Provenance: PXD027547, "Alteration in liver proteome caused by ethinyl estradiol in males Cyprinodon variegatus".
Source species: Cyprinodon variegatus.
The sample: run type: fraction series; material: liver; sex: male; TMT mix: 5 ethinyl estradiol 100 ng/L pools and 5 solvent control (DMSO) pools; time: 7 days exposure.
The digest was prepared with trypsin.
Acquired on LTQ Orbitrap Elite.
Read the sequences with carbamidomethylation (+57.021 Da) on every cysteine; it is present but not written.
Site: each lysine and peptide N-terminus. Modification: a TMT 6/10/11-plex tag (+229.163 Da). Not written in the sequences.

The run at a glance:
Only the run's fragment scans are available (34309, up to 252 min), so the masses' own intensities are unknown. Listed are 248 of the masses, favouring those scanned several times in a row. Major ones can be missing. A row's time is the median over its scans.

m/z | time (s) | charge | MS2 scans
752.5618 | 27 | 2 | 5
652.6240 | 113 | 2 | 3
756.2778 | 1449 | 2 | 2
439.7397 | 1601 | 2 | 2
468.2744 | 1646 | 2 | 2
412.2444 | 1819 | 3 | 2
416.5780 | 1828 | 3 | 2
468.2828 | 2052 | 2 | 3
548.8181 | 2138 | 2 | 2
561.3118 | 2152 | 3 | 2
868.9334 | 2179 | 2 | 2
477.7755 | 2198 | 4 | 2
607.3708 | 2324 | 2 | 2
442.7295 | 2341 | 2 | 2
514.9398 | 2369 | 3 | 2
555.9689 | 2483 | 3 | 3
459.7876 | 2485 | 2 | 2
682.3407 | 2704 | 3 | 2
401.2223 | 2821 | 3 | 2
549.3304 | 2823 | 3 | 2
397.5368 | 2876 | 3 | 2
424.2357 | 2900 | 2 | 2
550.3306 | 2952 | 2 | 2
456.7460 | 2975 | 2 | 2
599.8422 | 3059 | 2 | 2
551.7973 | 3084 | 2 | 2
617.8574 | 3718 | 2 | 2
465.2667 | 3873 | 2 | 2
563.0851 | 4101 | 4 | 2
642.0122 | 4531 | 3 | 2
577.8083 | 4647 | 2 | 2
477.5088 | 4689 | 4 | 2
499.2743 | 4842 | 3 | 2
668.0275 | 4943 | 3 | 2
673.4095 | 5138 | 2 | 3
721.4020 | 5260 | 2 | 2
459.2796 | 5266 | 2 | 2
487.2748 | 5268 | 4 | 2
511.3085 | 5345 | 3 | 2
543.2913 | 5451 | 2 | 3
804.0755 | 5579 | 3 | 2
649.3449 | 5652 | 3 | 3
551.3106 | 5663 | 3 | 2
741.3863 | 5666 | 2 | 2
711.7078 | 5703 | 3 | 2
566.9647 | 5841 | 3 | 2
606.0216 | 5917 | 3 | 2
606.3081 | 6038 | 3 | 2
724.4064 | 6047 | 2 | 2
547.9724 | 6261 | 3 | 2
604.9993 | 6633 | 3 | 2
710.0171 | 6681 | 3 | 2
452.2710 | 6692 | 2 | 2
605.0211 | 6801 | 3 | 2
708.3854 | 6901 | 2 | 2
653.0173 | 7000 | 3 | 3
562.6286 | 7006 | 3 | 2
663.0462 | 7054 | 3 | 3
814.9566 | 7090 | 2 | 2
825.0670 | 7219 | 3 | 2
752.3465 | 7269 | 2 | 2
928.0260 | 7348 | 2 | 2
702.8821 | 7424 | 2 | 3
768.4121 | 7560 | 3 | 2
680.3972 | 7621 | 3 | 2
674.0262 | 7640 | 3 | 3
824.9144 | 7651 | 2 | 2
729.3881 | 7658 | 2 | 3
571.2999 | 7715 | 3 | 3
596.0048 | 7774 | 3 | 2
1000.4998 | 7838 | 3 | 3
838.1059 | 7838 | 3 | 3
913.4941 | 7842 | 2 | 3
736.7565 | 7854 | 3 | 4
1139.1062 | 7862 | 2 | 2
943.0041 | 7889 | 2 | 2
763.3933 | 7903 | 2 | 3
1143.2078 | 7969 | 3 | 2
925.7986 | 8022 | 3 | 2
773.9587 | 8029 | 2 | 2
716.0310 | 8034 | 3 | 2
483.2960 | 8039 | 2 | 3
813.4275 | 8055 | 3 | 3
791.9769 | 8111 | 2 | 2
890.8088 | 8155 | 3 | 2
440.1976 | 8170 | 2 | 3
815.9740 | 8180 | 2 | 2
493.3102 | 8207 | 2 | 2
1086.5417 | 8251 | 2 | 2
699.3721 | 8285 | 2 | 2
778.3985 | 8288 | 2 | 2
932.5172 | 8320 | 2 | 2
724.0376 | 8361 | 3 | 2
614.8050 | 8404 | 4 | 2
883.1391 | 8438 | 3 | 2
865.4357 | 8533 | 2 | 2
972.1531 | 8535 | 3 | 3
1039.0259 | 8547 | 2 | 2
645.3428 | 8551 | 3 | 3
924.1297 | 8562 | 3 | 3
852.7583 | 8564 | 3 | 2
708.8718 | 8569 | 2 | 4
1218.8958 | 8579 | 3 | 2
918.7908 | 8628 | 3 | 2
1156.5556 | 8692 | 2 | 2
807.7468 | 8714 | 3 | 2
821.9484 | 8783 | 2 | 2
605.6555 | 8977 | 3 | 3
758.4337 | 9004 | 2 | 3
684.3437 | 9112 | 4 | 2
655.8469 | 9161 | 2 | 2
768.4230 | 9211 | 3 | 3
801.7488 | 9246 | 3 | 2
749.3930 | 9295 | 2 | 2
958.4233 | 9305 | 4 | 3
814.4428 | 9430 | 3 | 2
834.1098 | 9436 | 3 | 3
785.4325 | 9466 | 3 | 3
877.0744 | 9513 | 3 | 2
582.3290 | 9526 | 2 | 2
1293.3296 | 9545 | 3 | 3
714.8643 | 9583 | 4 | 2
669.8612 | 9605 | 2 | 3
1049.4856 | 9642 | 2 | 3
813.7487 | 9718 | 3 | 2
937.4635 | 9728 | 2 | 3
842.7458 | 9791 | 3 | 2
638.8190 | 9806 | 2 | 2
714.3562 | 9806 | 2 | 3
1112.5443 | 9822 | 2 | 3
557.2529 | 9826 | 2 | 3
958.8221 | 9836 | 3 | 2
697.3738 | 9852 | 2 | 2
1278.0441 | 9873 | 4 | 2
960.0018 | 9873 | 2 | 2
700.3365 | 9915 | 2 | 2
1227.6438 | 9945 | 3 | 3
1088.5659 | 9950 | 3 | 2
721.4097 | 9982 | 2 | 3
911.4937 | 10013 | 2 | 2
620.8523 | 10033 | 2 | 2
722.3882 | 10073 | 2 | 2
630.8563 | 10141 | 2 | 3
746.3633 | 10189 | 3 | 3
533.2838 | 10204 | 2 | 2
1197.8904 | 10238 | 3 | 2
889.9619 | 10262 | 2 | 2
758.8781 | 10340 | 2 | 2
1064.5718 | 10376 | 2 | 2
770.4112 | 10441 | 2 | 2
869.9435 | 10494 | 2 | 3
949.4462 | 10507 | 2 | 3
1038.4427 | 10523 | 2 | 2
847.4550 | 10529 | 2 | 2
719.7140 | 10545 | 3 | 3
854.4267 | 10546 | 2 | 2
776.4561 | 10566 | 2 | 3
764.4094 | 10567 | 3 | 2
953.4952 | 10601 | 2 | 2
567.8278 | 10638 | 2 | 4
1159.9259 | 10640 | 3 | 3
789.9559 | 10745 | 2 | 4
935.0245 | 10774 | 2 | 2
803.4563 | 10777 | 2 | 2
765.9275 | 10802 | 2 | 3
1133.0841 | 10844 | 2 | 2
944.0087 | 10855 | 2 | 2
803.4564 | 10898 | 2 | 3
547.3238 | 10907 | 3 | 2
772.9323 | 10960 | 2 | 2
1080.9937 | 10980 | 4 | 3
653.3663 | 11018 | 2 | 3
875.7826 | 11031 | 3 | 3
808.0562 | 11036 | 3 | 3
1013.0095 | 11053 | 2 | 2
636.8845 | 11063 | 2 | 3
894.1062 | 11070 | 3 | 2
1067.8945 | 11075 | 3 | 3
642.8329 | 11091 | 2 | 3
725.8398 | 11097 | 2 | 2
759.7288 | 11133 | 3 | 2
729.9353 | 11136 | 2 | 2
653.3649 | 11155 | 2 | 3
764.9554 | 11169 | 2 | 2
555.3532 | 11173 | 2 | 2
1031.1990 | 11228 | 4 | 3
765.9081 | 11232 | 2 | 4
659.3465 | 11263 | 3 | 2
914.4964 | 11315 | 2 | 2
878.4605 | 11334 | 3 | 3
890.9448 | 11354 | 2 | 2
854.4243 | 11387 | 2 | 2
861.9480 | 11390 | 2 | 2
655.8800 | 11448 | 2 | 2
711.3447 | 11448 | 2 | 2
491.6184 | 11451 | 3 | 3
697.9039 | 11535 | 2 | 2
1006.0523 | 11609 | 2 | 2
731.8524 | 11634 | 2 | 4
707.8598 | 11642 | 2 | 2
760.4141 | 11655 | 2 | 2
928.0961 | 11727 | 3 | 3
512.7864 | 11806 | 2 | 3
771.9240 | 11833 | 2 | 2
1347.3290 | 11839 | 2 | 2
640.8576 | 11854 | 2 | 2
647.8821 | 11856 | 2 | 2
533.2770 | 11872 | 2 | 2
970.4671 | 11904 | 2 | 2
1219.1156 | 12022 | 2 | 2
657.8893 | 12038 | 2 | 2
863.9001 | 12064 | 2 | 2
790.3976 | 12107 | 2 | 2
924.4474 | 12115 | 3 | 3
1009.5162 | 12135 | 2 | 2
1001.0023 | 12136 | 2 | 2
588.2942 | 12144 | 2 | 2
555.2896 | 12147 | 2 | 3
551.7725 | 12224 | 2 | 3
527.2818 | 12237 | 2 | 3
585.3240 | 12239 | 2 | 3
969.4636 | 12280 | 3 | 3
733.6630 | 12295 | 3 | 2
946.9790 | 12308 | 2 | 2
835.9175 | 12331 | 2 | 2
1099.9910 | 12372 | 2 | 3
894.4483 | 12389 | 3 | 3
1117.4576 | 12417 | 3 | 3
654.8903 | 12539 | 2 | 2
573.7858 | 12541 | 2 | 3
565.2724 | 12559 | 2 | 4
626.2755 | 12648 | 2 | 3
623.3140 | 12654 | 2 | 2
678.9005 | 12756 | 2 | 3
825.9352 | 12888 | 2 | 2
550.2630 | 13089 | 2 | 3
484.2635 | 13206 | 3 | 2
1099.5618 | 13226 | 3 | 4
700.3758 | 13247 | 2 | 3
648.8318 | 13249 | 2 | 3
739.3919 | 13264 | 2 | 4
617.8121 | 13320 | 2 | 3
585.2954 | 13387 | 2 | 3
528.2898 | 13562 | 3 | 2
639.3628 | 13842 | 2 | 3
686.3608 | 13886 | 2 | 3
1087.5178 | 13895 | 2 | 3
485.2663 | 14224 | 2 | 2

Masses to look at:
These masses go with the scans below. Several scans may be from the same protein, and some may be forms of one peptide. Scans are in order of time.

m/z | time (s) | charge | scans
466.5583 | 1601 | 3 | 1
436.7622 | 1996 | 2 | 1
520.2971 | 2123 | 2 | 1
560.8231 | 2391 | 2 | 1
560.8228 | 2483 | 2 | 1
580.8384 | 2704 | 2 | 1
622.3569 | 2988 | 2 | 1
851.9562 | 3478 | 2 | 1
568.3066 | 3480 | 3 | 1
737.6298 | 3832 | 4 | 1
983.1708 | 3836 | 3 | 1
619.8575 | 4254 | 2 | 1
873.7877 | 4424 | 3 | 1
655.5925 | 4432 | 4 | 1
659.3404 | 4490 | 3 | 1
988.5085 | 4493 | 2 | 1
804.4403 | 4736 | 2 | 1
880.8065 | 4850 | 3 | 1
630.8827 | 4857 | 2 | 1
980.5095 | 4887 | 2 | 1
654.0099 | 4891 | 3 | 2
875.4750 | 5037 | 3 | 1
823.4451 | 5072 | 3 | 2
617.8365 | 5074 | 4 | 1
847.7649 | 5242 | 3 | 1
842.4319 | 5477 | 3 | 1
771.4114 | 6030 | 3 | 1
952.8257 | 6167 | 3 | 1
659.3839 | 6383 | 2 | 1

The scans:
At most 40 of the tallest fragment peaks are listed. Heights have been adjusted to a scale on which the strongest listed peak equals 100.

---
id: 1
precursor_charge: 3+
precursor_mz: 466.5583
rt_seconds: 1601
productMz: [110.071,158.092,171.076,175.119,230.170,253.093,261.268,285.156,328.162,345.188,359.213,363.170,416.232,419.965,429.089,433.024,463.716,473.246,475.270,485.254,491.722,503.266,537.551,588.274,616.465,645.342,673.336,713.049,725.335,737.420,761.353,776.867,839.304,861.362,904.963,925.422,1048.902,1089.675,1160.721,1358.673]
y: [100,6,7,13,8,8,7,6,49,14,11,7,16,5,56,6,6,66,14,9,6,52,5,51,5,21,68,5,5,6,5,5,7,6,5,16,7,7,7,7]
Match: EGSP(ox)GHDGAP(ox)GR (prob. 75%)
Source protein: Collagen, type I, alpha 1b (A0A3Q2E2Q0), if the peptide is right
Fragment ions: 175.119: y1 | 345.188: y3 | 473.246: y5 | 588.274: y6 | 725.335: y7 | 363.170: y7²⁺ | 359.213: b1 | 416.232: b2 | 503.266: b3 | 673.336: b5 | 925.422: b7 | 491.722: b8²⁺ | 158.092: y1-NH3 | 328.162: y3-NH3 | 485.254: b3-H2O | 475.270: a3 | 645.342: a5 | 171.076: P(ox)G internal | 253.093: HD internal | 110.071: imm H | 230.170: whole tag

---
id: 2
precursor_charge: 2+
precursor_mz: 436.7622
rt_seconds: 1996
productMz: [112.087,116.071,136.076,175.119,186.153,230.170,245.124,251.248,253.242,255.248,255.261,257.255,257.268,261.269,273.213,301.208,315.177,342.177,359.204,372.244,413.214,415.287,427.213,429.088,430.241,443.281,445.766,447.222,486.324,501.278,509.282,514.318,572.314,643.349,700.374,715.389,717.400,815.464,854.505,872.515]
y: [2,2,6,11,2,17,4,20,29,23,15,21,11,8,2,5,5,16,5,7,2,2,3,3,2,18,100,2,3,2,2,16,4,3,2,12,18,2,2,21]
Match: AAAAPSR (prob. 99%)
Source protein: Chromosome 11 open reading frame 54 (A0A3Q2CDL4)
Fragment ions: 175.119: y1 | 359.204: y3 | 430.241: y4 | 501.278: y5 | 572.314: y6 | 301.208: b1 | 372.244: b2 | 443.281: b3 | 514.318: b4 | 245.124: y2-NH3 | 342.177: y3-NH3 | 413.214: y4-NH3 | 273.213: a1 | 415.287: a3 | 486.324: a4 | 872.515: precursor | 112.087: imm R-NH3 | 230.170: whole tag

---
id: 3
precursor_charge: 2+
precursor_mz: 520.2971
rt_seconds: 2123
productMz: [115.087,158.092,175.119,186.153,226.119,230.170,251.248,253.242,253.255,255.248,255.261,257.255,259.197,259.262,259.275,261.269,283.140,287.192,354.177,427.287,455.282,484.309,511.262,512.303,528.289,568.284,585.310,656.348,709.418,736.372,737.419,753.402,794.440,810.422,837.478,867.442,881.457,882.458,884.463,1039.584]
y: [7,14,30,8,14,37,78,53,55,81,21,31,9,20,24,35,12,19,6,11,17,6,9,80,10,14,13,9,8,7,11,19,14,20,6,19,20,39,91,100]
Match: GPAGPQGAR (prob. 99%)
Source protein: Collagen, type I, alpha 1b (A0A3Q2E2Q0)
Fragment ions: 175.119: y1 | 528.289: y5 | 585.310: y6 | 656.348: y7 | 753.402: y8 | 287.192: b1 | 455.282: b3 | 512.303: b4 | 737.419: b6 | 794.440: b7 | 158.092: y1-NH3 | 511.262: y5-NH3 | 568.284: y6-NH3 | 736.372: y8-NH3 | 259.197: a1 | 427.287: a3 | 484.309: a4 | 709.418: a6 | 1039.584: precursor | 226.119: PAG internal | 283.140: GPQ internal | 354.177: AGPQ internal | 230.170: whole tag

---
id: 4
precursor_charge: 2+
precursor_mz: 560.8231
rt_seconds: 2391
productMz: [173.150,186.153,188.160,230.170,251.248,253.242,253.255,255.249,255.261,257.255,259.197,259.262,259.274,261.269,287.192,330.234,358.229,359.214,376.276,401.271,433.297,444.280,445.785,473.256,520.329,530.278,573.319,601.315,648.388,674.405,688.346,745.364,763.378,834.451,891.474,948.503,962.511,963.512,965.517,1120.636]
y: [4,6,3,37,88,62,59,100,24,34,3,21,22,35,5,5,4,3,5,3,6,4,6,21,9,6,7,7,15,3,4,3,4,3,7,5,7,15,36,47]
Match: GADGASGK (prob. 90%)
Source protein: Collagen, type I, alpha 1b (A0A3Q2E2Q0)
Fragment ions: 376.276: y1 | 433.297: y2 | 520.329: y3 | 648.388: y5 | 834.451: y7 | 287.192: b1 | 358.229: b2 | 473.256: b3 | 530.278: b4 | 601.315: b5 | 688.346: b6 | 745.364: b7 | 259.197: a1 | 330.234: a2 | 573.319: a5 | 1120.636: precursor | 230.170: whole tag

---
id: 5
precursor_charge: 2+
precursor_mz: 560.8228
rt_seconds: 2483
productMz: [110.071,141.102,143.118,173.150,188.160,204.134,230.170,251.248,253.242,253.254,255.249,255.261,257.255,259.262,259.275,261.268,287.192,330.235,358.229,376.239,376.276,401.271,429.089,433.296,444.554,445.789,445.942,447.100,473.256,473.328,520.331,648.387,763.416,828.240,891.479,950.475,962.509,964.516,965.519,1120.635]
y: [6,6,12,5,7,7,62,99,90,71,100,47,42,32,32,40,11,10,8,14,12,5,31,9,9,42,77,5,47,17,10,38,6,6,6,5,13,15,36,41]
Same precursor as scan 4, but 2 min later. The peaks in common include scan 4's b1, b2, b3, y1, y2, y3 and y5.
Match: GADGASGK (prob. 90%)
Source protein: Collagen, type I, alpha 1b (A0A3Q2E2Q0)
Fragment ions: 376.276: y1 | 433.296: y2 | 520.331: y3 | 648.387: y5 | 763.416: y6 | 287.192: b1 | 358.229: b2 | 473.256: b3 | 330.235: a2 | 1120.635: precursor | 230.170: whole tag

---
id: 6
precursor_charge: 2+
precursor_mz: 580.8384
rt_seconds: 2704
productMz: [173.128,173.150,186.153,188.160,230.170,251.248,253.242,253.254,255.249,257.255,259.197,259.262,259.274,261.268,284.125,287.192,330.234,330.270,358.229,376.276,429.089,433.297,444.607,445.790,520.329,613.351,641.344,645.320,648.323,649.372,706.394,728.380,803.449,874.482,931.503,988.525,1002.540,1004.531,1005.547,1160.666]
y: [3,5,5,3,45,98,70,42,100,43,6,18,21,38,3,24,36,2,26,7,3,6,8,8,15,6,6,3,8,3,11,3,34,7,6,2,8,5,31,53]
Match: GAPGESGK (prob. 99%)
Source protein: Collagen, type I, alpha 1b (A0A3Q2E2Q0)
Fragment ions: 376.276: y1 | 433.297: y2 | 520.329: y3 | 649.372: y4 | 706.394: y5 | 803.449: y6 | 874.482: y7 | 287.192: b1 | 358.229: b2 | 641.344: b5 | 728.380: b6 | 259.197: a1 | 330.234: a2 | 613.351: a5 | 1160.666: precursor | 284.125: PGE internal | 230.170: whole tag

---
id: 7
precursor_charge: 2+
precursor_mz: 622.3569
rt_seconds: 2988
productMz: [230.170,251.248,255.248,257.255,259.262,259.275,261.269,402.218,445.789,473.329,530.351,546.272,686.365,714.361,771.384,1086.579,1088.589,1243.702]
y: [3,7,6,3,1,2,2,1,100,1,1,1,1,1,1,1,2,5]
Match: GDSGPAGPK (prob. 90%)
Source protein: Collagen, type I, alpha 1b (A0A3Q2E2Q0)
Fragment ions: 473.329: y2 | 530.351: y3 | 402.218: b2 | 546.272: b4 | 714.361: b6 | 771.384: b7 | 686.365: a6 | 1243.702: precursor | 230.170: whole tag

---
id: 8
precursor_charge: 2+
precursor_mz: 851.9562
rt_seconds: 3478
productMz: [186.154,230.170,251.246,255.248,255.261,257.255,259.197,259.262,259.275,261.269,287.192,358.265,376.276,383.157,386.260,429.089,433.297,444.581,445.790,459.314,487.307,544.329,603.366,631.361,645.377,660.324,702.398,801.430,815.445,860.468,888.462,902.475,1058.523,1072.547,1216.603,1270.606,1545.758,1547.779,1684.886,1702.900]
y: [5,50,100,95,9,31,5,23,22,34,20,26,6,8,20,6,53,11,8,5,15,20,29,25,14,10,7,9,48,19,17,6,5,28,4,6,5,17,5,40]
Match: GVTGSP(ox)GSP(ox)GPDGK (prob. 75%)
Source protein: Collagen, type I, alpha 1b (A0A3Q2E2Q0), if the peptide is right
Fragment ions: 376.276: y1 | 433.297: y2 | 645.377: y4 | 702.398: y5 | 815.445: y6 | 902.475: y7 | 1072.547: y9 | 1216.603: y11 | 287.192: b1 | 386.260: b2 | 487.307: b3 | 544.329: b4 | 631.361: b5 | 801.430: b7 | 888.462: b8 | 1058.523: b10 | 1270.606: b12 | 259.197: a1 | 358.265: a2 | 459.314: a3 | 603.366: a5 | 860.468: a8 | 1702.900: precursor | 383.157: P(ox)GPD internal | 230.170: whole tag

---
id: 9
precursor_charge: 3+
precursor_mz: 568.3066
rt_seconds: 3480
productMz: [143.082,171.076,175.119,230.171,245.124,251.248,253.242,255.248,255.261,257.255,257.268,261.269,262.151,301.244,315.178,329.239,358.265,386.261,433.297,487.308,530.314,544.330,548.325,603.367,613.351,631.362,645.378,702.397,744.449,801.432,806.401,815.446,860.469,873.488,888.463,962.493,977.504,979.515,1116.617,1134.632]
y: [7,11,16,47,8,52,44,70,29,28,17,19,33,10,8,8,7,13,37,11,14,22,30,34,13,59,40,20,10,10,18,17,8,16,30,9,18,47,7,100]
Match: GVTGSP(ox)GSP(ox)GPDGK (prob. 75%)
Source protein: Collagen, type I, alpha 1b (A0A3Q2E2Q0), if the peptide is right
Fragment ions: 433.297: y2 | 548.325: y3 | 645.378: y4 | 702.397: y5 | 815.446: y6 | 386.261: b2 | 487.308: b3 | 544.330: b4 | 631.362: b5 | 801.432: b7 | 888.463: b8 | 530.314: y3-H2O | 613.351: b5-H2O | 358.265: a2 | 603.367: a5 | 860.469: a8 | 230.171: whole tag

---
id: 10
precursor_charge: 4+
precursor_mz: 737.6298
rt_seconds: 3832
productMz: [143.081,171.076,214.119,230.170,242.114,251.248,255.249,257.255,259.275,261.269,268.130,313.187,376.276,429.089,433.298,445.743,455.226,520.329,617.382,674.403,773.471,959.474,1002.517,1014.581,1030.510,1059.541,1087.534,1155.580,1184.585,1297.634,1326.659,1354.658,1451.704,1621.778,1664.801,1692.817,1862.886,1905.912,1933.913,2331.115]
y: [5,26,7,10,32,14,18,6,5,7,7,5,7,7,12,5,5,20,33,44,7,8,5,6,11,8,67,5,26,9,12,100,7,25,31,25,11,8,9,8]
Match: GDRGESGAAGPP(ox)GPP(ox)GAP(ox)GAP(ox)GAVGPSGK (prob. 70%)
Source protein: Collagen, type I, alpha 1b (A0A3Q2E2Q0), if the peptide is right
Fragment ions: 376.276: y1 | 433.298: y2 | 520.329: y3 | 617.382: y4 | 674.403: y5 | 773.471: y6 | 1014.581: y9 | 959.474: b8 | 1030.510: b9 | 1087.534: b10 | 1184.585: b11 | 1297.634: b12 | 1354.658: b13 | 1451.704: b14 | 1621.778: b16 | 1692.817: b17 | 1862.886: b19 | 1933.913: b20 | 2331.115: b25 | 1002.517: a9 | 1059.541: a10 | 1326.659: a13 | 143.081: AA internal | 171.076: P(ox)G internal | 242.114: P(ox)GA internal | 268.130: GPP(ox) internal | 230.170: whole tag

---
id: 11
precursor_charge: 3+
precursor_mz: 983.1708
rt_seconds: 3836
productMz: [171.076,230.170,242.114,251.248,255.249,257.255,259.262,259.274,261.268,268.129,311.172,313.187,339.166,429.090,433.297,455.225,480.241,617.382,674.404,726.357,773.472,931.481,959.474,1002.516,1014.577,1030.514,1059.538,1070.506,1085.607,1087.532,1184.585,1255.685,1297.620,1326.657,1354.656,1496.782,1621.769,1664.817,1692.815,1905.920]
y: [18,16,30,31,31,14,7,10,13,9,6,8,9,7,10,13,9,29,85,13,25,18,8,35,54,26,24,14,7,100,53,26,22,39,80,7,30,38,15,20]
Match: GDRGESGAAGPP(ox)GPP(ox)GAP(ox)GAP(ox)GAVGPSGK (prob. 70%)
Source protein: Collagen, type I, alpha 1b (A0A3Q2E2Q0), if the peptide is right
Fragment ions: 433.297: y2 | 617.382: y4 | 674.404: y5 | 773.472: y6 | 1014.577: y9 | 1085.607: y10 | 1255.685: y12 | 1496.782: y15 | 959.474: b8 | 480.241: b8²⁺ | 1030.514: b9 | 1087.532: b10 | 1184.585: b11 | 1354.656: b13 | 726.357: b14²⁺ | 1621.769: b16 | 1692.815: b17 | 1070.506: b10-NH3 | 931.481: a8 | 1002.516: a9 | 1059.538: a10 | 1326.657: a13 | 1664.817: a17 | 171.076: P(ox)G internal | 242.114: P(ox)GA internal | 268.129: GPP(ox) internal | 339.166: AGPP(ox) internal | 230.170: whole tag

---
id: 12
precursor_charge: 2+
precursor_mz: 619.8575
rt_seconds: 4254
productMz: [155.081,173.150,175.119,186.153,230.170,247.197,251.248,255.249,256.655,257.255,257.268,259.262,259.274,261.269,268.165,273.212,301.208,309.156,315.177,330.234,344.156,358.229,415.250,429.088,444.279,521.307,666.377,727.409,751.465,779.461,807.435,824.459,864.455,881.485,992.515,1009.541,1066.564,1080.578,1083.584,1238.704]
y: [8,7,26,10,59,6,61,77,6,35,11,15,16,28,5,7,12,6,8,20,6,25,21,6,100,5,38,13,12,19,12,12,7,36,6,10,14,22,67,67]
Match: QGPPGLVGER (prob. 99%)
Source protein: Collagen, type I, alpha 1b (A0A3Q2E2Q0)
Fragment ions: 175.119: y1 | 727.409: y7 | 824.459: y8 | 881.485: y9 | 358.229: b1 | 415.250: b2 | 666.377: b5 | 779.461: b6 | 344.156: y3-NH3 | 807.435: y8-NH3 | 864.455: y9-NH3 | 330.234: a1 | 751.465: a6 | 1238.704: precursor | 268.165: PGL internal | 309.156: GPPG internal | 521.307: PPGLVG internal | 230.170: whole tag

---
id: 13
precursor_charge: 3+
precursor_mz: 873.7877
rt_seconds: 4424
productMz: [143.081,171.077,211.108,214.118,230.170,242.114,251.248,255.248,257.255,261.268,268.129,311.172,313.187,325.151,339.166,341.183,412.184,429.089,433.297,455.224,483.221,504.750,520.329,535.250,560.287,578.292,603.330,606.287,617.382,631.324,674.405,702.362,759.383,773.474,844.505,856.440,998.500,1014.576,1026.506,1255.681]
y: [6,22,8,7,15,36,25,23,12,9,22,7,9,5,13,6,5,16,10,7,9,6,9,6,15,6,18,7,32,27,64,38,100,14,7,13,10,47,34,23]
Match: GESGAAGPP(ox)GPP(ox)GAP(ox)GAP(ox)GAVGPSGK (prob. 70%)
Source protein: Collagen, type I, alpha 1b (A0A3Q2E2Q0), if the peptide is right
Fragment ions: 433.297: y2 | 520.329: y3 | 617.382: y4 | 674.405: y5 | 773.474: y6 | 844.505: y7 | 1014.576: y9 | 1255.681: y12 | 560.287: b4 | 631.324: b5 | 702.362: b6 | 759.383: b7 | 856.440: b8 | 1026.506: b10 | 603.330: a5 | 143.081: AA internal | 171.077: P(ox)G internal | 211.108: PP(ox) internal | 242.114: P(ox)GA internal | 268.129: GPP(ox) internal | 325.151: GPP(ox)G internal | 339.166: AGPP(ox) internal | 341.183: P(ox)GAV internal | 412.184: P(ox)GAP(ox)G internal | 483.221: P(ox)GAP(ox)GA internal | 535.250: PP(ox)GPP(ox)G internal | 230.170: whole tag

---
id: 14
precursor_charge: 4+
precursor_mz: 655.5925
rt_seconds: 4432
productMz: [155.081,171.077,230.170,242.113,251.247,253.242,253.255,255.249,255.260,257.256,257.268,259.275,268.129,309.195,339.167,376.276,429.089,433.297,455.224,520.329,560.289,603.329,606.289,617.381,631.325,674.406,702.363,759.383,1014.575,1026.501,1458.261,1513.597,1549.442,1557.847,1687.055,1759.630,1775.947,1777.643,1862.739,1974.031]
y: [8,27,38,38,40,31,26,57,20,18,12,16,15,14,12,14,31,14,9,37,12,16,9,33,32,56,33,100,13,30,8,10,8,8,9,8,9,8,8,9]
Match: GESGAAGPP(ox)GPP(ox)GAP(ox)GAP(ox)GAVGPSGK (prob. 30%)
Source protein: Collagen, type I, alpha 1b (A0A3Q2E2Q0), if the peptide is right
Fragment ions: 376.276: y1 | 433.297: y2 | 520.329: y3 | 617.381: y4 | 309.195: y4²⁺ | 674.406: y5 | 1014.575: y9 | 560.289: b4 | 631.325: b5 | 702.363: b6 | 759.383: b7 | 1026.501: b10 | 603.329: a5 | 155.081: GP internal | 171.077: P(ox)G internal | 242.113: P(ox)GA internal | 268.129: GPP(ox) internal | 339.167: AGPP(ox) internal | 230.170: whole tag

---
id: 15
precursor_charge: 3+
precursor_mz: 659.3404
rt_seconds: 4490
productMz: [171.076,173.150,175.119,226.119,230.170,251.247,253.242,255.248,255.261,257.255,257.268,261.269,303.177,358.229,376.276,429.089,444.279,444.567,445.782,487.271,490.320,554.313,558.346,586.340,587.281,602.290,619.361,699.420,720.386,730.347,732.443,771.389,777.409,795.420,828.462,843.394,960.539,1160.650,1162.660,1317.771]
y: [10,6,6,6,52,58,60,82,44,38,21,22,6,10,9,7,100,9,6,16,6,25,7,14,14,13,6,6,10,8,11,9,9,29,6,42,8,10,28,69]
Match: GPP(ox)GPSGPAGLP(ox)GAP(ox)GEAGR (prob. 35%)
Source protein: Collagen, type I, alpha 1b (A0A3Q2E2Q0), if the peptide is right
Fragment ions: 175.119: y1 | 303.177: y3 | 602.290: y6 | 730.347: y8 | 843.394: y9 | 554.313: b4 | 795.420: b7 | 720.386: b6-H2O | 777.409: b7-H2O | 230.170: whole tag

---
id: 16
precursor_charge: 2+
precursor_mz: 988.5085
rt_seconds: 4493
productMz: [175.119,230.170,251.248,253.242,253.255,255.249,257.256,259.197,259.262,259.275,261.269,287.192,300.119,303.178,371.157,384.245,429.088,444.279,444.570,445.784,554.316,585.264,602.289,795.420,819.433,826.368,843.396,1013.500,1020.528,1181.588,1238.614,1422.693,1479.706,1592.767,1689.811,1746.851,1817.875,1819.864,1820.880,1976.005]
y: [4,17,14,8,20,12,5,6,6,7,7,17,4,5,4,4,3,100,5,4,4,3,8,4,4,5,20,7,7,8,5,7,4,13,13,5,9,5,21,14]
Match: GPP(ox)GPSGPAGLP(ox)GAP(ox)GEAGR (prob. 75%)
Source protein: Collagen, type I, alpha 1b (A0A3Q2E2Q0), if the peptide is right
Fragment ions: 175.119: y1 | 303.178: y3 | 602.289: y6 | 843.396: y9 | 1013.500: y11 | 1181.588: y13 | 1238.614: y14 | 1422.693: y16 | 1479.706: y17 | 1592.767: y18 | 1689.811: y19 | 287.192: b1 | 384.245: b2 | 554.316: b4 | 795.420: b7 | 1020.528: b10 | 585.264: y6-NH3 | 826.368: y9-NH3 | 259.197: a1 | 1976.005: precursor | 300.119: P(ox)GE internal | 371.157: AP(ox)GE internal | 230.170: whole tag

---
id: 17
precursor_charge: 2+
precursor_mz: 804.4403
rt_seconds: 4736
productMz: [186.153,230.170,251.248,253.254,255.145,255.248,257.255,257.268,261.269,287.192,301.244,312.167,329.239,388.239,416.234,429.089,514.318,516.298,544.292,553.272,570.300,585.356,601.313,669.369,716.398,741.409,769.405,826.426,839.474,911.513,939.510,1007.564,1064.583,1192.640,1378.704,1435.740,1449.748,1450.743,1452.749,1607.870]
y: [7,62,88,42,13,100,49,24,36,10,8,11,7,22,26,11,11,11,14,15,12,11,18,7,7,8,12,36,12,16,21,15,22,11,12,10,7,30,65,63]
Match: GEQGPAGIVGPSGPR (prob. 98%)
Source protein: Collagen, type I, alpha 1b (A0A3Q2E2Q0)
Fragment ions: 570.300: y6 | 669.369: y7 | 839.474: y9 | 1007.564: y11 | 1064.583: y12 | 287.192: b1 | 416.234: b2 | 544.292: b3 | 601.313: b4 | 769.405: b6 | 826.426: b7 | 939.510: b8 | 255.145: y2-NH3 | 312.167: y3-NH3 | 553.272: y6-NH3 | 388.239: a2 | 516.298: a3 | 741.409: a6 | 911.513: a8 | 1607.870: precursor | 230.170: whole tag

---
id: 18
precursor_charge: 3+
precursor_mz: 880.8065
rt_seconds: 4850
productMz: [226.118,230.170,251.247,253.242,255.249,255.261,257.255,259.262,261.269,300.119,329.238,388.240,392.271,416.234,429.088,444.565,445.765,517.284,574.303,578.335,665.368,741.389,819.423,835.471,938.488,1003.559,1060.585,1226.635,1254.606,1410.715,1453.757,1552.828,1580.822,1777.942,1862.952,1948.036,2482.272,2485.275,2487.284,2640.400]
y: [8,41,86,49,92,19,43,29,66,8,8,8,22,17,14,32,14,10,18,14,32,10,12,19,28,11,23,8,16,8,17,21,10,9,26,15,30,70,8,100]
Match: no peptide assigned

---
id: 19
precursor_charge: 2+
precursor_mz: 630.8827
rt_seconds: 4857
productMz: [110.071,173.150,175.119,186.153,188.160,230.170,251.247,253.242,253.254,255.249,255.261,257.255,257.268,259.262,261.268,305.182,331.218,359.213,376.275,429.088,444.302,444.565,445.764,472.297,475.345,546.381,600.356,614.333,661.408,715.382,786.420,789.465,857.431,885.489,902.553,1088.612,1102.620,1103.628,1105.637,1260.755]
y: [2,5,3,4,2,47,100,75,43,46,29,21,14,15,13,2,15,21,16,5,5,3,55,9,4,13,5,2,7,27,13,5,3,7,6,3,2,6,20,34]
Match: ELQDAVK (prob. 99%)
Source protein: Deoxyribonuclease-2-alpha (A0A3Q2GJ64)
Fragment ions: 376.275: y1 | 475.345: y2 | 546.381: y3 | 661.408: y4 | 789.465: y5 | 902.553: y6 | 359.213: b1 | 472.297: b2 | 600.356: b3 | 715.382: b4 | 786.420: b5 | 885.489: b6 | 331.218: a1 | 444.302: a2 | 1260.755: precursor | 230.170: whole tag

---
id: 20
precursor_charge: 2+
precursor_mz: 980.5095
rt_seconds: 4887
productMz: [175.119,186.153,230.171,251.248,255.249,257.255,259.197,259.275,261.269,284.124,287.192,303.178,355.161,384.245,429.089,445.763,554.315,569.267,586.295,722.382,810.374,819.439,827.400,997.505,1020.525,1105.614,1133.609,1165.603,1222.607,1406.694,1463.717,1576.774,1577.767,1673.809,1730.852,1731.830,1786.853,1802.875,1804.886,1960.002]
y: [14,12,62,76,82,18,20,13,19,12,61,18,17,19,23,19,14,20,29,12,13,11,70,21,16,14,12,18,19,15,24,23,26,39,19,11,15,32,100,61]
Match: GPP(ox)GPSGPAGLP(ox)GAPGEAGR (prob. 75%)
Source protein: Collagen, type I, alpha 1b (A0A3Q2E2Q0), if the peptide is right
Fragment ions: 175.119: y1 | 303.178: y3 | 586.295: y6 | 827.400: y9 | 997.505: y11 | 1165.603: y13 | 1222.607: y14 | 1406.694: y16 | 1463.717: y17 | 1576.774: y18 | 1673.809: y19 | 287.192: b1 | 384.245: b2 | 554.315: b4 | 1020.525: b10 | 1133.609: b11 | 569.267: y6-NH3 | 810.374: y9-NH3 | 259.197: a1 | 1105.614: a11 | 1960.002: precursor | 284.124: PGE internal | 355.161: P(ox)GPS internal | 230.171: whole tag | 1577.767: y18 iso1

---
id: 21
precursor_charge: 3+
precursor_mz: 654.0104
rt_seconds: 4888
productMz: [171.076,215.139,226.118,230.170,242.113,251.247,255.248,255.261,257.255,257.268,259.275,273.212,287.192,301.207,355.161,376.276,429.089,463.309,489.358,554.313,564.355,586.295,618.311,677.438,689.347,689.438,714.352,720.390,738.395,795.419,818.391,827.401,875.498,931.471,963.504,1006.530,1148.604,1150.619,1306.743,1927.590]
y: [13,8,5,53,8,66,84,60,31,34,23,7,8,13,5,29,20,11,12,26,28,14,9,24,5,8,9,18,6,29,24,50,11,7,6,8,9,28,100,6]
Match: GPP(ox)GPSGPAGLP(ox)GAPGEAGR (prob. 35%)
Source protein: Collagen, type I, alpha 1b (A0A3Q2E2Q0), if the peptide is right
Fragment ions: 586.295: y6 | 714.352: y8 | 827.401: y9 | 287.192: b1 | 554.313: b4 | 738.395: b6 | 795.419: b7 | 963.504: b9 | 720.390: b6-H2O | 230.170: whole tag

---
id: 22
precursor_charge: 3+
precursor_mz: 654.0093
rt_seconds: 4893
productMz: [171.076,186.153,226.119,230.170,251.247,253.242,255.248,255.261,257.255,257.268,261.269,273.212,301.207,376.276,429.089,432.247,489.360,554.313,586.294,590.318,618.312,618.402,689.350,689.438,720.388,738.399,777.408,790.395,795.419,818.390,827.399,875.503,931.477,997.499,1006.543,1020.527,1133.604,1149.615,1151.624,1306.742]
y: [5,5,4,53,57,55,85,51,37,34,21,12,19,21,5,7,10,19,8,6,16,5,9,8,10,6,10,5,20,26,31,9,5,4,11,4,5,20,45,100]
Match: GPP(ox)GPSGPAGLP(ox)GAPGEAGR (prob. 35%)
Source protein: Collagen, type I, alpha 1b (A0A3Q2E2Q0), if the peptide is right
Fragment ions: 586.294: y6 | 827.399: y9 | 997.499: y11 | 554.313: b4 | 738.399: b6 | 795.419: b7 | 1020.527: b10 | 1133.604: b11 | 720.388: b6-H2O | 777.408: b7-H2O | 230.170: whole tag

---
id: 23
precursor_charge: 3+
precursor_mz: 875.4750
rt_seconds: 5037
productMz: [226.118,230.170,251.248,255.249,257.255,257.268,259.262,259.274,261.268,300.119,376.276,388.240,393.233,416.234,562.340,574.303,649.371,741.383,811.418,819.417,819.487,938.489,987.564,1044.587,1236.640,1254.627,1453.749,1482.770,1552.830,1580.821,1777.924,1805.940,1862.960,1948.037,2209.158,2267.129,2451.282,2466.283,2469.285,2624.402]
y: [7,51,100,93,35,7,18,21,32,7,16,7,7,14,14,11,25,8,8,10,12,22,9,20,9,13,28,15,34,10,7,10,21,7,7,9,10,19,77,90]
Match: GETGPAGRP(ox)GEVGAVGPAGLSGEK (prob. 35%)
Source protein: Collagen, type I, alpha 1b (A0A3Q2E2Q0), if the peptide is right
Fragment ions: 376.276: y1 | 562.340: y3 | 649.371: y4 | 987.564: y8 | 1044.587: y9 | 2209.158: y22 | 416.234: b2 | 574.303: b4 | 1254.627: b11 | 741.383: b14²⁺ | 1580.821: b15 | 1805.940: b18 | 1862.960: b19 | 938.489: b8-NH3 | 388.240: a2 | 1552.830: a15 | 2624.402: precursor | 226.118: GPA internal | 300.119: P(ox)GE internal | 230.170: whole tag

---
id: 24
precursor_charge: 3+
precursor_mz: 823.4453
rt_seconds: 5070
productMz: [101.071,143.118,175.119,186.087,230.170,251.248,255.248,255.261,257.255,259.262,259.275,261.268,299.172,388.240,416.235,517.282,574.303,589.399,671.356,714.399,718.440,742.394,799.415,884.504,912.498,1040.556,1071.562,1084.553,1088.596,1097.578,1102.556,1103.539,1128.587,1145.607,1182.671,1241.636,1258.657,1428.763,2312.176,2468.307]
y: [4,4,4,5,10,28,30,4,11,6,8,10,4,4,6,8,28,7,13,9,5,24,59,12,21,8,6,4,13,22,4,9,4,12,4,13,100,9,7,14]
Match: GETGPAGLQGLP(ox)GPSGEEGKR (prob. 90%)
Source protein: Collagen, type I, alpha 1b (A0A3Q2E2Q0)
Fragment ions: 175.119: y1 | 589.399: y3 | 718.440: y4 | 1088.596: y8 | 1145.607: y9 | 1258.657: y10 | 1428.763: y12 | 416.235: b2 | 517.282: b3 | 574.303: b4 | 671.356: b5 | 742.394: b6 | 799.415: b7 | 912.498: b8 | 1040.556: b9 | 1097.578: b10 | 1071.562: y8-NH3 | 1128.587: y9-NH3 | 1241.636: y10-NH3 | 388.240: a2 | 714.399: a6 | 884.504: a8 | 2468.307: precursor | 186.087: QG internal | 299.172: GLQ internal | 101.071: imm Q | 230.170: whole tag

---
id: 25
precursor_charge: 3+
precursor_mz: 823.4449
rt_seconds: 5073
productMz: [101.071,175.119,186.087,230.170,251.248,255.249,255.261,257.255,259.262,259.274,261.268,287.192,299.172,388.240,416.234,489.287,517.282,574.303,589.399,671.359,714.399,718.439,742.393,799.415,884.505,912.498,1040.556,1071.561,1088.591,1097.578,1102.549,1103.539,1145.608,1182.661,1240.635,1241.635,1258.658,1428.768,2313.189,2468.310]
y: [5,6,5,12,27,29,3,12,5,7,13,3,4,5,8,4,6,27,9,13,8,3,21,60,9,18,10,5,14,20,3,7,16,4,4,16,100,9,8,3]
The same precursor as scan 24 and at about the same time. The peaks in common include scan 24's b10, y1, y3, y4, y8, y9, y10 and y12.
Match: GETGPAGLQGLP(ox)GPSGEEGKR (prob. 90%)
Source protein: Collagen, type I, alpha 1b (A0A3Q2E2Q0)
Fragment ions: 175.119: y1 | 589.399: y3 | 718.439: y4 | 1088.591: y8 | 1145.608: y9 | 1258.658: y10 | 1428.768: y12 | 287.192: b1 | 416.234: b2 | 517.282: b3 | 574.303: b4 | 671.359: b5 | 742.393: b6 | 799.415: b7 | 912.498: b8 | 1040.556: b9 | 1097.578: b10 | 1071.561: y8-NH3 | 1241.635: y10-NH3 | 388.240: a2 | 489.287: a3 | 714.399: a6 | 884.505: a8 | 2468.310: precursor | 186.087: QG internal | 299.172: GLQ internal | 101.071: imm Q | 230.170: whole tag

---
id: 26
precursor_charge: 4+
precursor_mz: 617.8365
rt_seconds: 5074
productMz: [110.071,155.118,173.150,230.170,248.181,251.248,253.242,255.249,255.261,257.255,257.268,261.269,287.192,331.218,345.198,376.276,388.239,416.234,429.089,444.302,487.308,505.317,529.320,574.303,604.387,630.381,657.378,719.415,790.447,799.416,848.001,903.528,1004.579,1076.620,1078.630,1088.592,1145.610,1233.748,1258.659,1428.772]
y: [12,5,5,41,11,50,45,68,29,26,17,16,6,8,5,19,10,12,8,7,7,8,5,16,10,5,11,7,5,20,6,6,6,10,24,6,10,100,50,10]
Match: GETGPAGLQGLP(ox)GPSGEEGKR (prob. 40%)
Source protein: Collagen, type I, alpha 1b (A0A3Q2E2Q0), if the peptide is right
Fragment ions: 1088.592: y8 | 1145.610: y9 | 1258.659: y10 | 1428.772: y12 | 287.192: b1 | 416.234: b2 | 574.303: b4 | 799.416: b7 | 388.239: a2 | 230.170: whole tag

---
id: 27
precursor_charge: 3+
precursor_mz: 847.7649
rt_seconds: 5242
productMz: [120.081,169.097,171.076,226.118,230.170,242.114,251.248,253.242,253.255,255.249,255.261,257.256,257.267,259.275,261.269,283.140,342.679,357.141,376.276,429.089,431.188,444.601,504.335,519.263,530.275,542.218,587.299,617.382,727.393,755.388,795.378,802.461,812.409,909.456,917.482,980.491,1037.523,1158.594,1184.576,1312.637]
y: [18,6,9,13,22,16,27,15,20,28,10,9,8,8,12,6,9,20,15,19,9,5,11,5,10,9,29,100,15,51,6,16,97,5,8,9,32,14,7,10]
Match: GENGPAGPAGFAGAP(ox)GADGQP(ox)GAK (prob. 70%)
Source protein: Collagen, type I, alpha 1b (A0A3Q2E2Q0), if the peptide is right
Fragment ions: 376.276: y1 | 504.335: y3 | 617.382: y4 | 802.461: y6 | 917.482: y7 | 1158.594: y10 | 530.275: b3 | 587.299: b4 | 755.388: b6 | 812.409: b7 | 909.456: b8 | 980.491: b9 | 1037.523: b10 | 1184.576: b11 | 1312.637: b13 | 795.378: b7-NH3 | 727.393: a6 | 169.097: PA internal | 171.076: P(ox)G internal | 226.118: GPA internal | 242.114: QP(ox) internal | 283.140: GPAG internal | 357.141: P(ox)GAD internal | 542.218: P(ox)GADGQ internal | 120.081: imm F | 230.170: whole tag

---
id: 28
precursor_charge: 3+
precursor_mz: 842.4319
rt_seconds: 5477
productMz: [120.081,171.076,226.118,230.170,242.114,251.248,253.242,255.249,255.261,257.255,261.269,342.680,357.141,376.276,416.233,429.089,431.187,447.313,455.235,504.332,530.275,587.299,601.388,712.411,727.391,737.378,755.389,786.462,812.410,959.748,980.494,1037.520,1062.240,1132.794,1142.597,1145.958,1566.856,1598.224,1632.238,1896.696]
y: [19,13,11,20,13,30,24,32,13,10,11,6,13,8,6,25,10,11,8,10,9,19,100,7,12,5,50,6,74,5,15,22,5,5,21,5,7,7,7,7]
Match: GENGPAGPAGFAGAP(ox)GADGQPGAK (prob. 70%)
Source protein: Collagen, type I, alpha 1b (A0A3Q2E2Q0), if the peptide is right
Fragment ions: 376.276: y1 | 447.313: y2 | 504.332: y3 | 601.388: y4 | 786.462: y6 | 1142.597: y10 | 416.233: b2 | 530.275: b3 | 587.299: b4 | 755.389: b6 | 812.410: b7 | 980.494: b9 | 1037.520: b10 | 712.411: y5-NH3 | 737.378: b6-H2O | 727.391: a6 | 171.076: P(ox)G internal | 226.118: QP internal | 242.114: GAP(ox) internal | 357.141: P(ox)GAD internal | 120.081: imm F | 230.170: whole tag

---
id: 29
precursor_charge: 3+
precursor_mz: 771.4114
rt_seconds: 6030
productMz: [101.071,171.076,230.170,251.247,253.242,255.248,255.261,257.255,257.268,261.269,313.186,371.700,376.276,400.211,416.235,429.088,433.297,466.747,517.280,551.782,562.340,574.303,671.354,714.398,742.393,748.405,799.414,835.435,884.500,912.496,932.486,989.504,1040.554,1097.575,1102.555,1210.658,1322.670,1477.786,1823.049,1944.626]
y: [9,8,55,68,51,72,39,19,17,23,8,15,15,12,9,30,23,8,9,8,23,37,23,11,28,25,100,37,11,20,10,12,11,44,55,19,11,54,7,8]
Compared with scan 25, the neutral mass is about 156.10 Da lighter. Recurring here: that scan's b3, b4, b5, b6, b7, b8, b9 and b10. Moved by the same mass: scan 25's y3 to 433.297 (y2 here), y4 to 562.340 (y3 here), y8 to 932.486 (y7 here), y9 to 989.504 (y8 here), y10 to 1102.555 (y9 here).
Match: GETGPAGLQGLP(ox)GPSGEEGK (prob. 90%)
Source protein: Collagen, type I, alpha 1b (A0A3Q2E2Q0)
Fragment ions: 376.276: y1 | 433.297: y2 | 562.340: y3 | 748.405: y5 | 835.435: y6 | 932.486: y7 | 466.747: y7²⁺ | 989.504: y8 | 1102.555: y9 | 551.782: y9²⁺ | 416.235: b2 | 517.280: b3 | 574.303: b4 | 671.354: b5 | 742.393: b6 | 799.414: b7 | 912.496: b8 | 1040.554: b9 | 1097.575: b10 | 1210.658: b11 | 1477.786: b14 | 714.398: a6 | 884.500: a8 | 171.076: P(ox)G internal | 101.071: imm Q | 230.170: whole tag

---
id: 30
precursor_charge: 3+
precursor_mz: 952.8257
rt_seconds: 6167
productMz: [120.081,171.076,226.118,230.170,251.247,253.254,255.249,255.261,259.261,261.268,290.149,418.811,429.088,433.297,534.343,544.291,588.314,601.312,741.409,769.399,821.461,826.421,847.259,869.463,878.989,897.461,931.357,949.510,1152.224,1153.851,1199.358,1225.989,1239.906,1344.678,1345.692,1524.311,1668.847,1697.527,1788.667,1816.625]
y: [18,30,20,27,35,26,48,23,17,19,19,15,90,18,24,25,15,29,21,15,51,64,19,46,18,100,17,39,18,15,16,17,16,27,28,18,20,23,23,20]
Match: GEQGPAGAP(ox)GFQGLP(ox)GPQGATGETGK (prob. 35%)
Source protein: Collagen, type I, alpha 1b (A0A3Q2E2Q0), if the peptide is right
Fragment ions: 433.297: y2 | 534.343: y3 | 821.461: y6 | 949.510: y8 | 1344.678: y12 | 544.291: b3 | 601.312: b4 | 769.399: b6 | 826.421: b7 | 897.461: b8 | 741.409: a6 | 869.463: a8 | 226.118: GPA internal | 120.081: imm F | 230.170: whole tag | 1345.692: y12 iso1

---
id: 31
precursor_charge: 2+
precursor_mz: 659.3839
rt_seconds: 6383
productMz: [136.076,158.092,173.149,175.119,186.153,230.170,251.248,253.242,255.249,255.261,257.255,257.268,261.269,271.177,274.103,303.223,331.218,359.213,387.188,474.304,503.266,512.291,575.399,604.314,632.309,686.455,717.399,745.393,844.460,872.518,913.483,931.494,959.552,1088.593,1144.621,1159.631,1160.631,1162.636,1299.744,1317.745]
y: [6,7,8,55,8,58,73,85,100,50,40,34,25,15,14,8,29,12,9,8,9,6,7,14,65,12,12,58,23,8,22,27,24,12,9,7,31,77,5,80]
Match: ESGELVSVLR (prob. 99%)
Source protein: Glutaredoxin 3 (A0A3Q2DER2)
Fragment ions: 175.119: y1 | 474.304: y4 | 686.455: y6 | 872.518: y8 | 959.552: y9 | 359.213: b1 | 503.266: b3 | 632.309: b4 | 745.393: b5 | 844.460: b6 | 931.494: b7 | 158.092: y1-NH3 | 271.177: y2-NH3 | 913.483: b7-H2O | 331.218: a1 | 604.314: a4 | 717.399: a5 | 274.103: SGE internal | 387.188: SGEL internal | 230.170: whole tag

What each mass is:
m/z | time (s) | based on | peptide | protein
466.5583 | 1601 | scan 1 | EGSP(ox)GHDGAP(ox)GR (uncertain) | Collagen, type I, alpha 1b (A0A3Q2E2Q0), if the peptide is right
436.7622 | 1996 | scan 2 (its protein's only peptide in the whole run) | AAAAPSR | Chromosome 11 open reading frame 54 (A0A3Q2CDL4) (rests on one peptide)
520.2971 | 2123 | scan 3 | GPAGPQGAR | Collagen, type I, alpha 1b (A0A3Q2E2Q0)
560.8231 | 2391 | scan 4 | GADGASGK | Collagen, type I, alpha 1b (A0A3Q2E2Q0)
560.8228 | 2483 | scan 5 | GADGASGK | Collagen, type I, alpha 1b (A0A3Q2E2Q0)
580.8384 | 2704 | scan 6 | GAPGESGK | Collagen, type I, alpha 1b (A0A3Q2E2Q0)
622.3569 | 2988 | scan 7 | GDSGPAGPK | Collagen, type I, alpha 1b (A0A3Q2E2Q0)
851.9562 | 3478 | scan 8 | GVTGSP(ox)GSP(ox)GPDGK (uncertain) | Collagen, type I, alpha 1b (A0A3Q2E2Q0), if the peptide is right
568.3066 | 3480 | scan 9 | GVTGSP(ox)GSP(ox)GPDGK (uncertain) | Collagen, type I, alpha 1b (A0A3Q2E2Q0), if the peptide is right
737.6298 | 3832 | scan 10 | GDRGESGAAGPP(ox)GPP(ox)GAP(ox)GAP(ox)GAVGPSGK (uncertain) | Collagen, type I, alpha 1b (A0A3Q2E2Q0), if the peptide is right
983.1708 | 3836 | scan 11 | GDRGESGAAGPP(ox)GPP(ox)GAP(ox)GAP(ox)GAVGPSGK (uncertain) | Collagen, type I, alpha 1b (A0A3Q2E2Q0), if the peptide is right
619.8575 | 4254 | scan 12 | QGPPGLVGER | Collagen, type I, alpha 1b (A0A3Q2E2Q0)
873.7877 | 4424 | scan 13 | GESGAAGPP(ox)GPP(ox)GAP(ox)GAP(ox)GAVGPSGK (uncertain) | Collagen, type I, alpha 1b (A0A3Q2E2Q0), if the peptide is right
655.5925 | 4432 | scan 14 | GESGAAGPP(ox)GPP(ox)GAP(ox)GAP(ox)GAVGPSGK (only a guess) | Collagen, type I, alpha 1b (A0A3Q2E2Q0), if the peptide is right
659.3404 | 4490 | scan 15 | GPP(ox)GPSGPAGLP(ox)GAP(ox)GEAGR (only a guess) | Collagen, type I, alpha 1b (A0A3Q2E2Q0), if the peptide is right
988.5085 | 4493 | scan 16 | GPP(ox)GPSGPAGLP(ox)GAP(ox)GEAGR (uncertain) | Collagen, type I, alpha 1b (A0A3Q2E2Q0), if the peptide is right
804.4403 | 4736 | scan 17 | GEQGPAGIVGPSGPR | Collagen, type I, alpha 1b (A0A3Q2E2Q0)
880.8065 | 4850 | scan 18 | unknown | -
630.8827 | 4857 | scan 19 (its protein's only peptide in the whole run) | ELQDAVK | Deoxyribonuclease-2-alpha (A0A3Q2GJ64) (rests on one peptide)
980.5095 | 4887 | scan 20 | GPP(ox)GPSGPAGLP(ox)GAPGEAGR (uncertain) | Collagen, type I, alpha 1b (A0A3Q2E2Q0), if the peptide is right
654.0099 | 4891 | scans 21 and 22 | GPP(ox)GPSGPAGLP(ox)GAPGEAGR (only a guess) | Collagen, type I, alpha 1b (A0A3Q2E2Q0), if the peptide is right
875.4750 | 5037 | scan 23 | GETGPAGRP(ox)GEVGAVGPAGLSGEK (only a guess) | Collagen, type I, alpha 1b (A0A3Q2E2Q0), if the peptide is right
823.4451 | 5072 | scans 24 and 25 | GETGPAGLQGLP(ox)GPSGEEGKR | Collagen, type I, alpha 1b (A0A3Q2E2Q0)
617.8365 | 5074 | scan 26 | GETGPAGLQGLP(ox)GPSGEEGKR (only a guess) | Collagen, type I, alpha 1b (A0A3Q2E2Q0), if the peptide is right
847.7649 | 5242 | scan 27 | GENGPAGPAGFAGAP(ox)GADGQP(ox)GAK (uncertain) | Collagen, type I, alpha 1b (A0A3Q2E2Q0), if the peptide is right
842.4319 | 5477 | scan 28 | GENGPAGPAGFAGAP(ox)GADGQPGAK (uncertain) | Collagen, type I, alpha 1b (A0A3Q2E2Q0), if the peptide is right
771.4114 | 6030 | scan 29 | GETGPAGLQGLP(ox)GPSGEEGK | Collagen, type I, alpha 1b (A0A3Q2E2Q0)
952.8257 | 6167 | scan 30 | GEQGPAGAP(ox)GFQGLP(ox)GPQGATGETGK (only a guess) | Collagen, type I, alpha 1b (A0A3Q2E2Q0), if the peptide is right
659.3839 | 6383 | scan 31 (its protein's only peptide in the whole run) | ESGELVSVLR | Glutaredoxin 3 (A0A3Q2DER2) (rests on one peptide)

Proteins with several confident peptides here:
- Scans 3, 4, 5, 6, 7, 12, 17, 24, 25 and 29: 8 peptides of Collagen, type I, alpha 1b (A0A3Q2E2Q0). These scans cover residues 172-180, 206-214, 378-398, 500-507, 650-657, 680-694 and 886-895 of its 1328 residues. Scans 1, 8, 9, 10, 11, 13, 14, 15, 16, 20, 21, 22, 23, 26, 27, 28 and 30 may belong here too.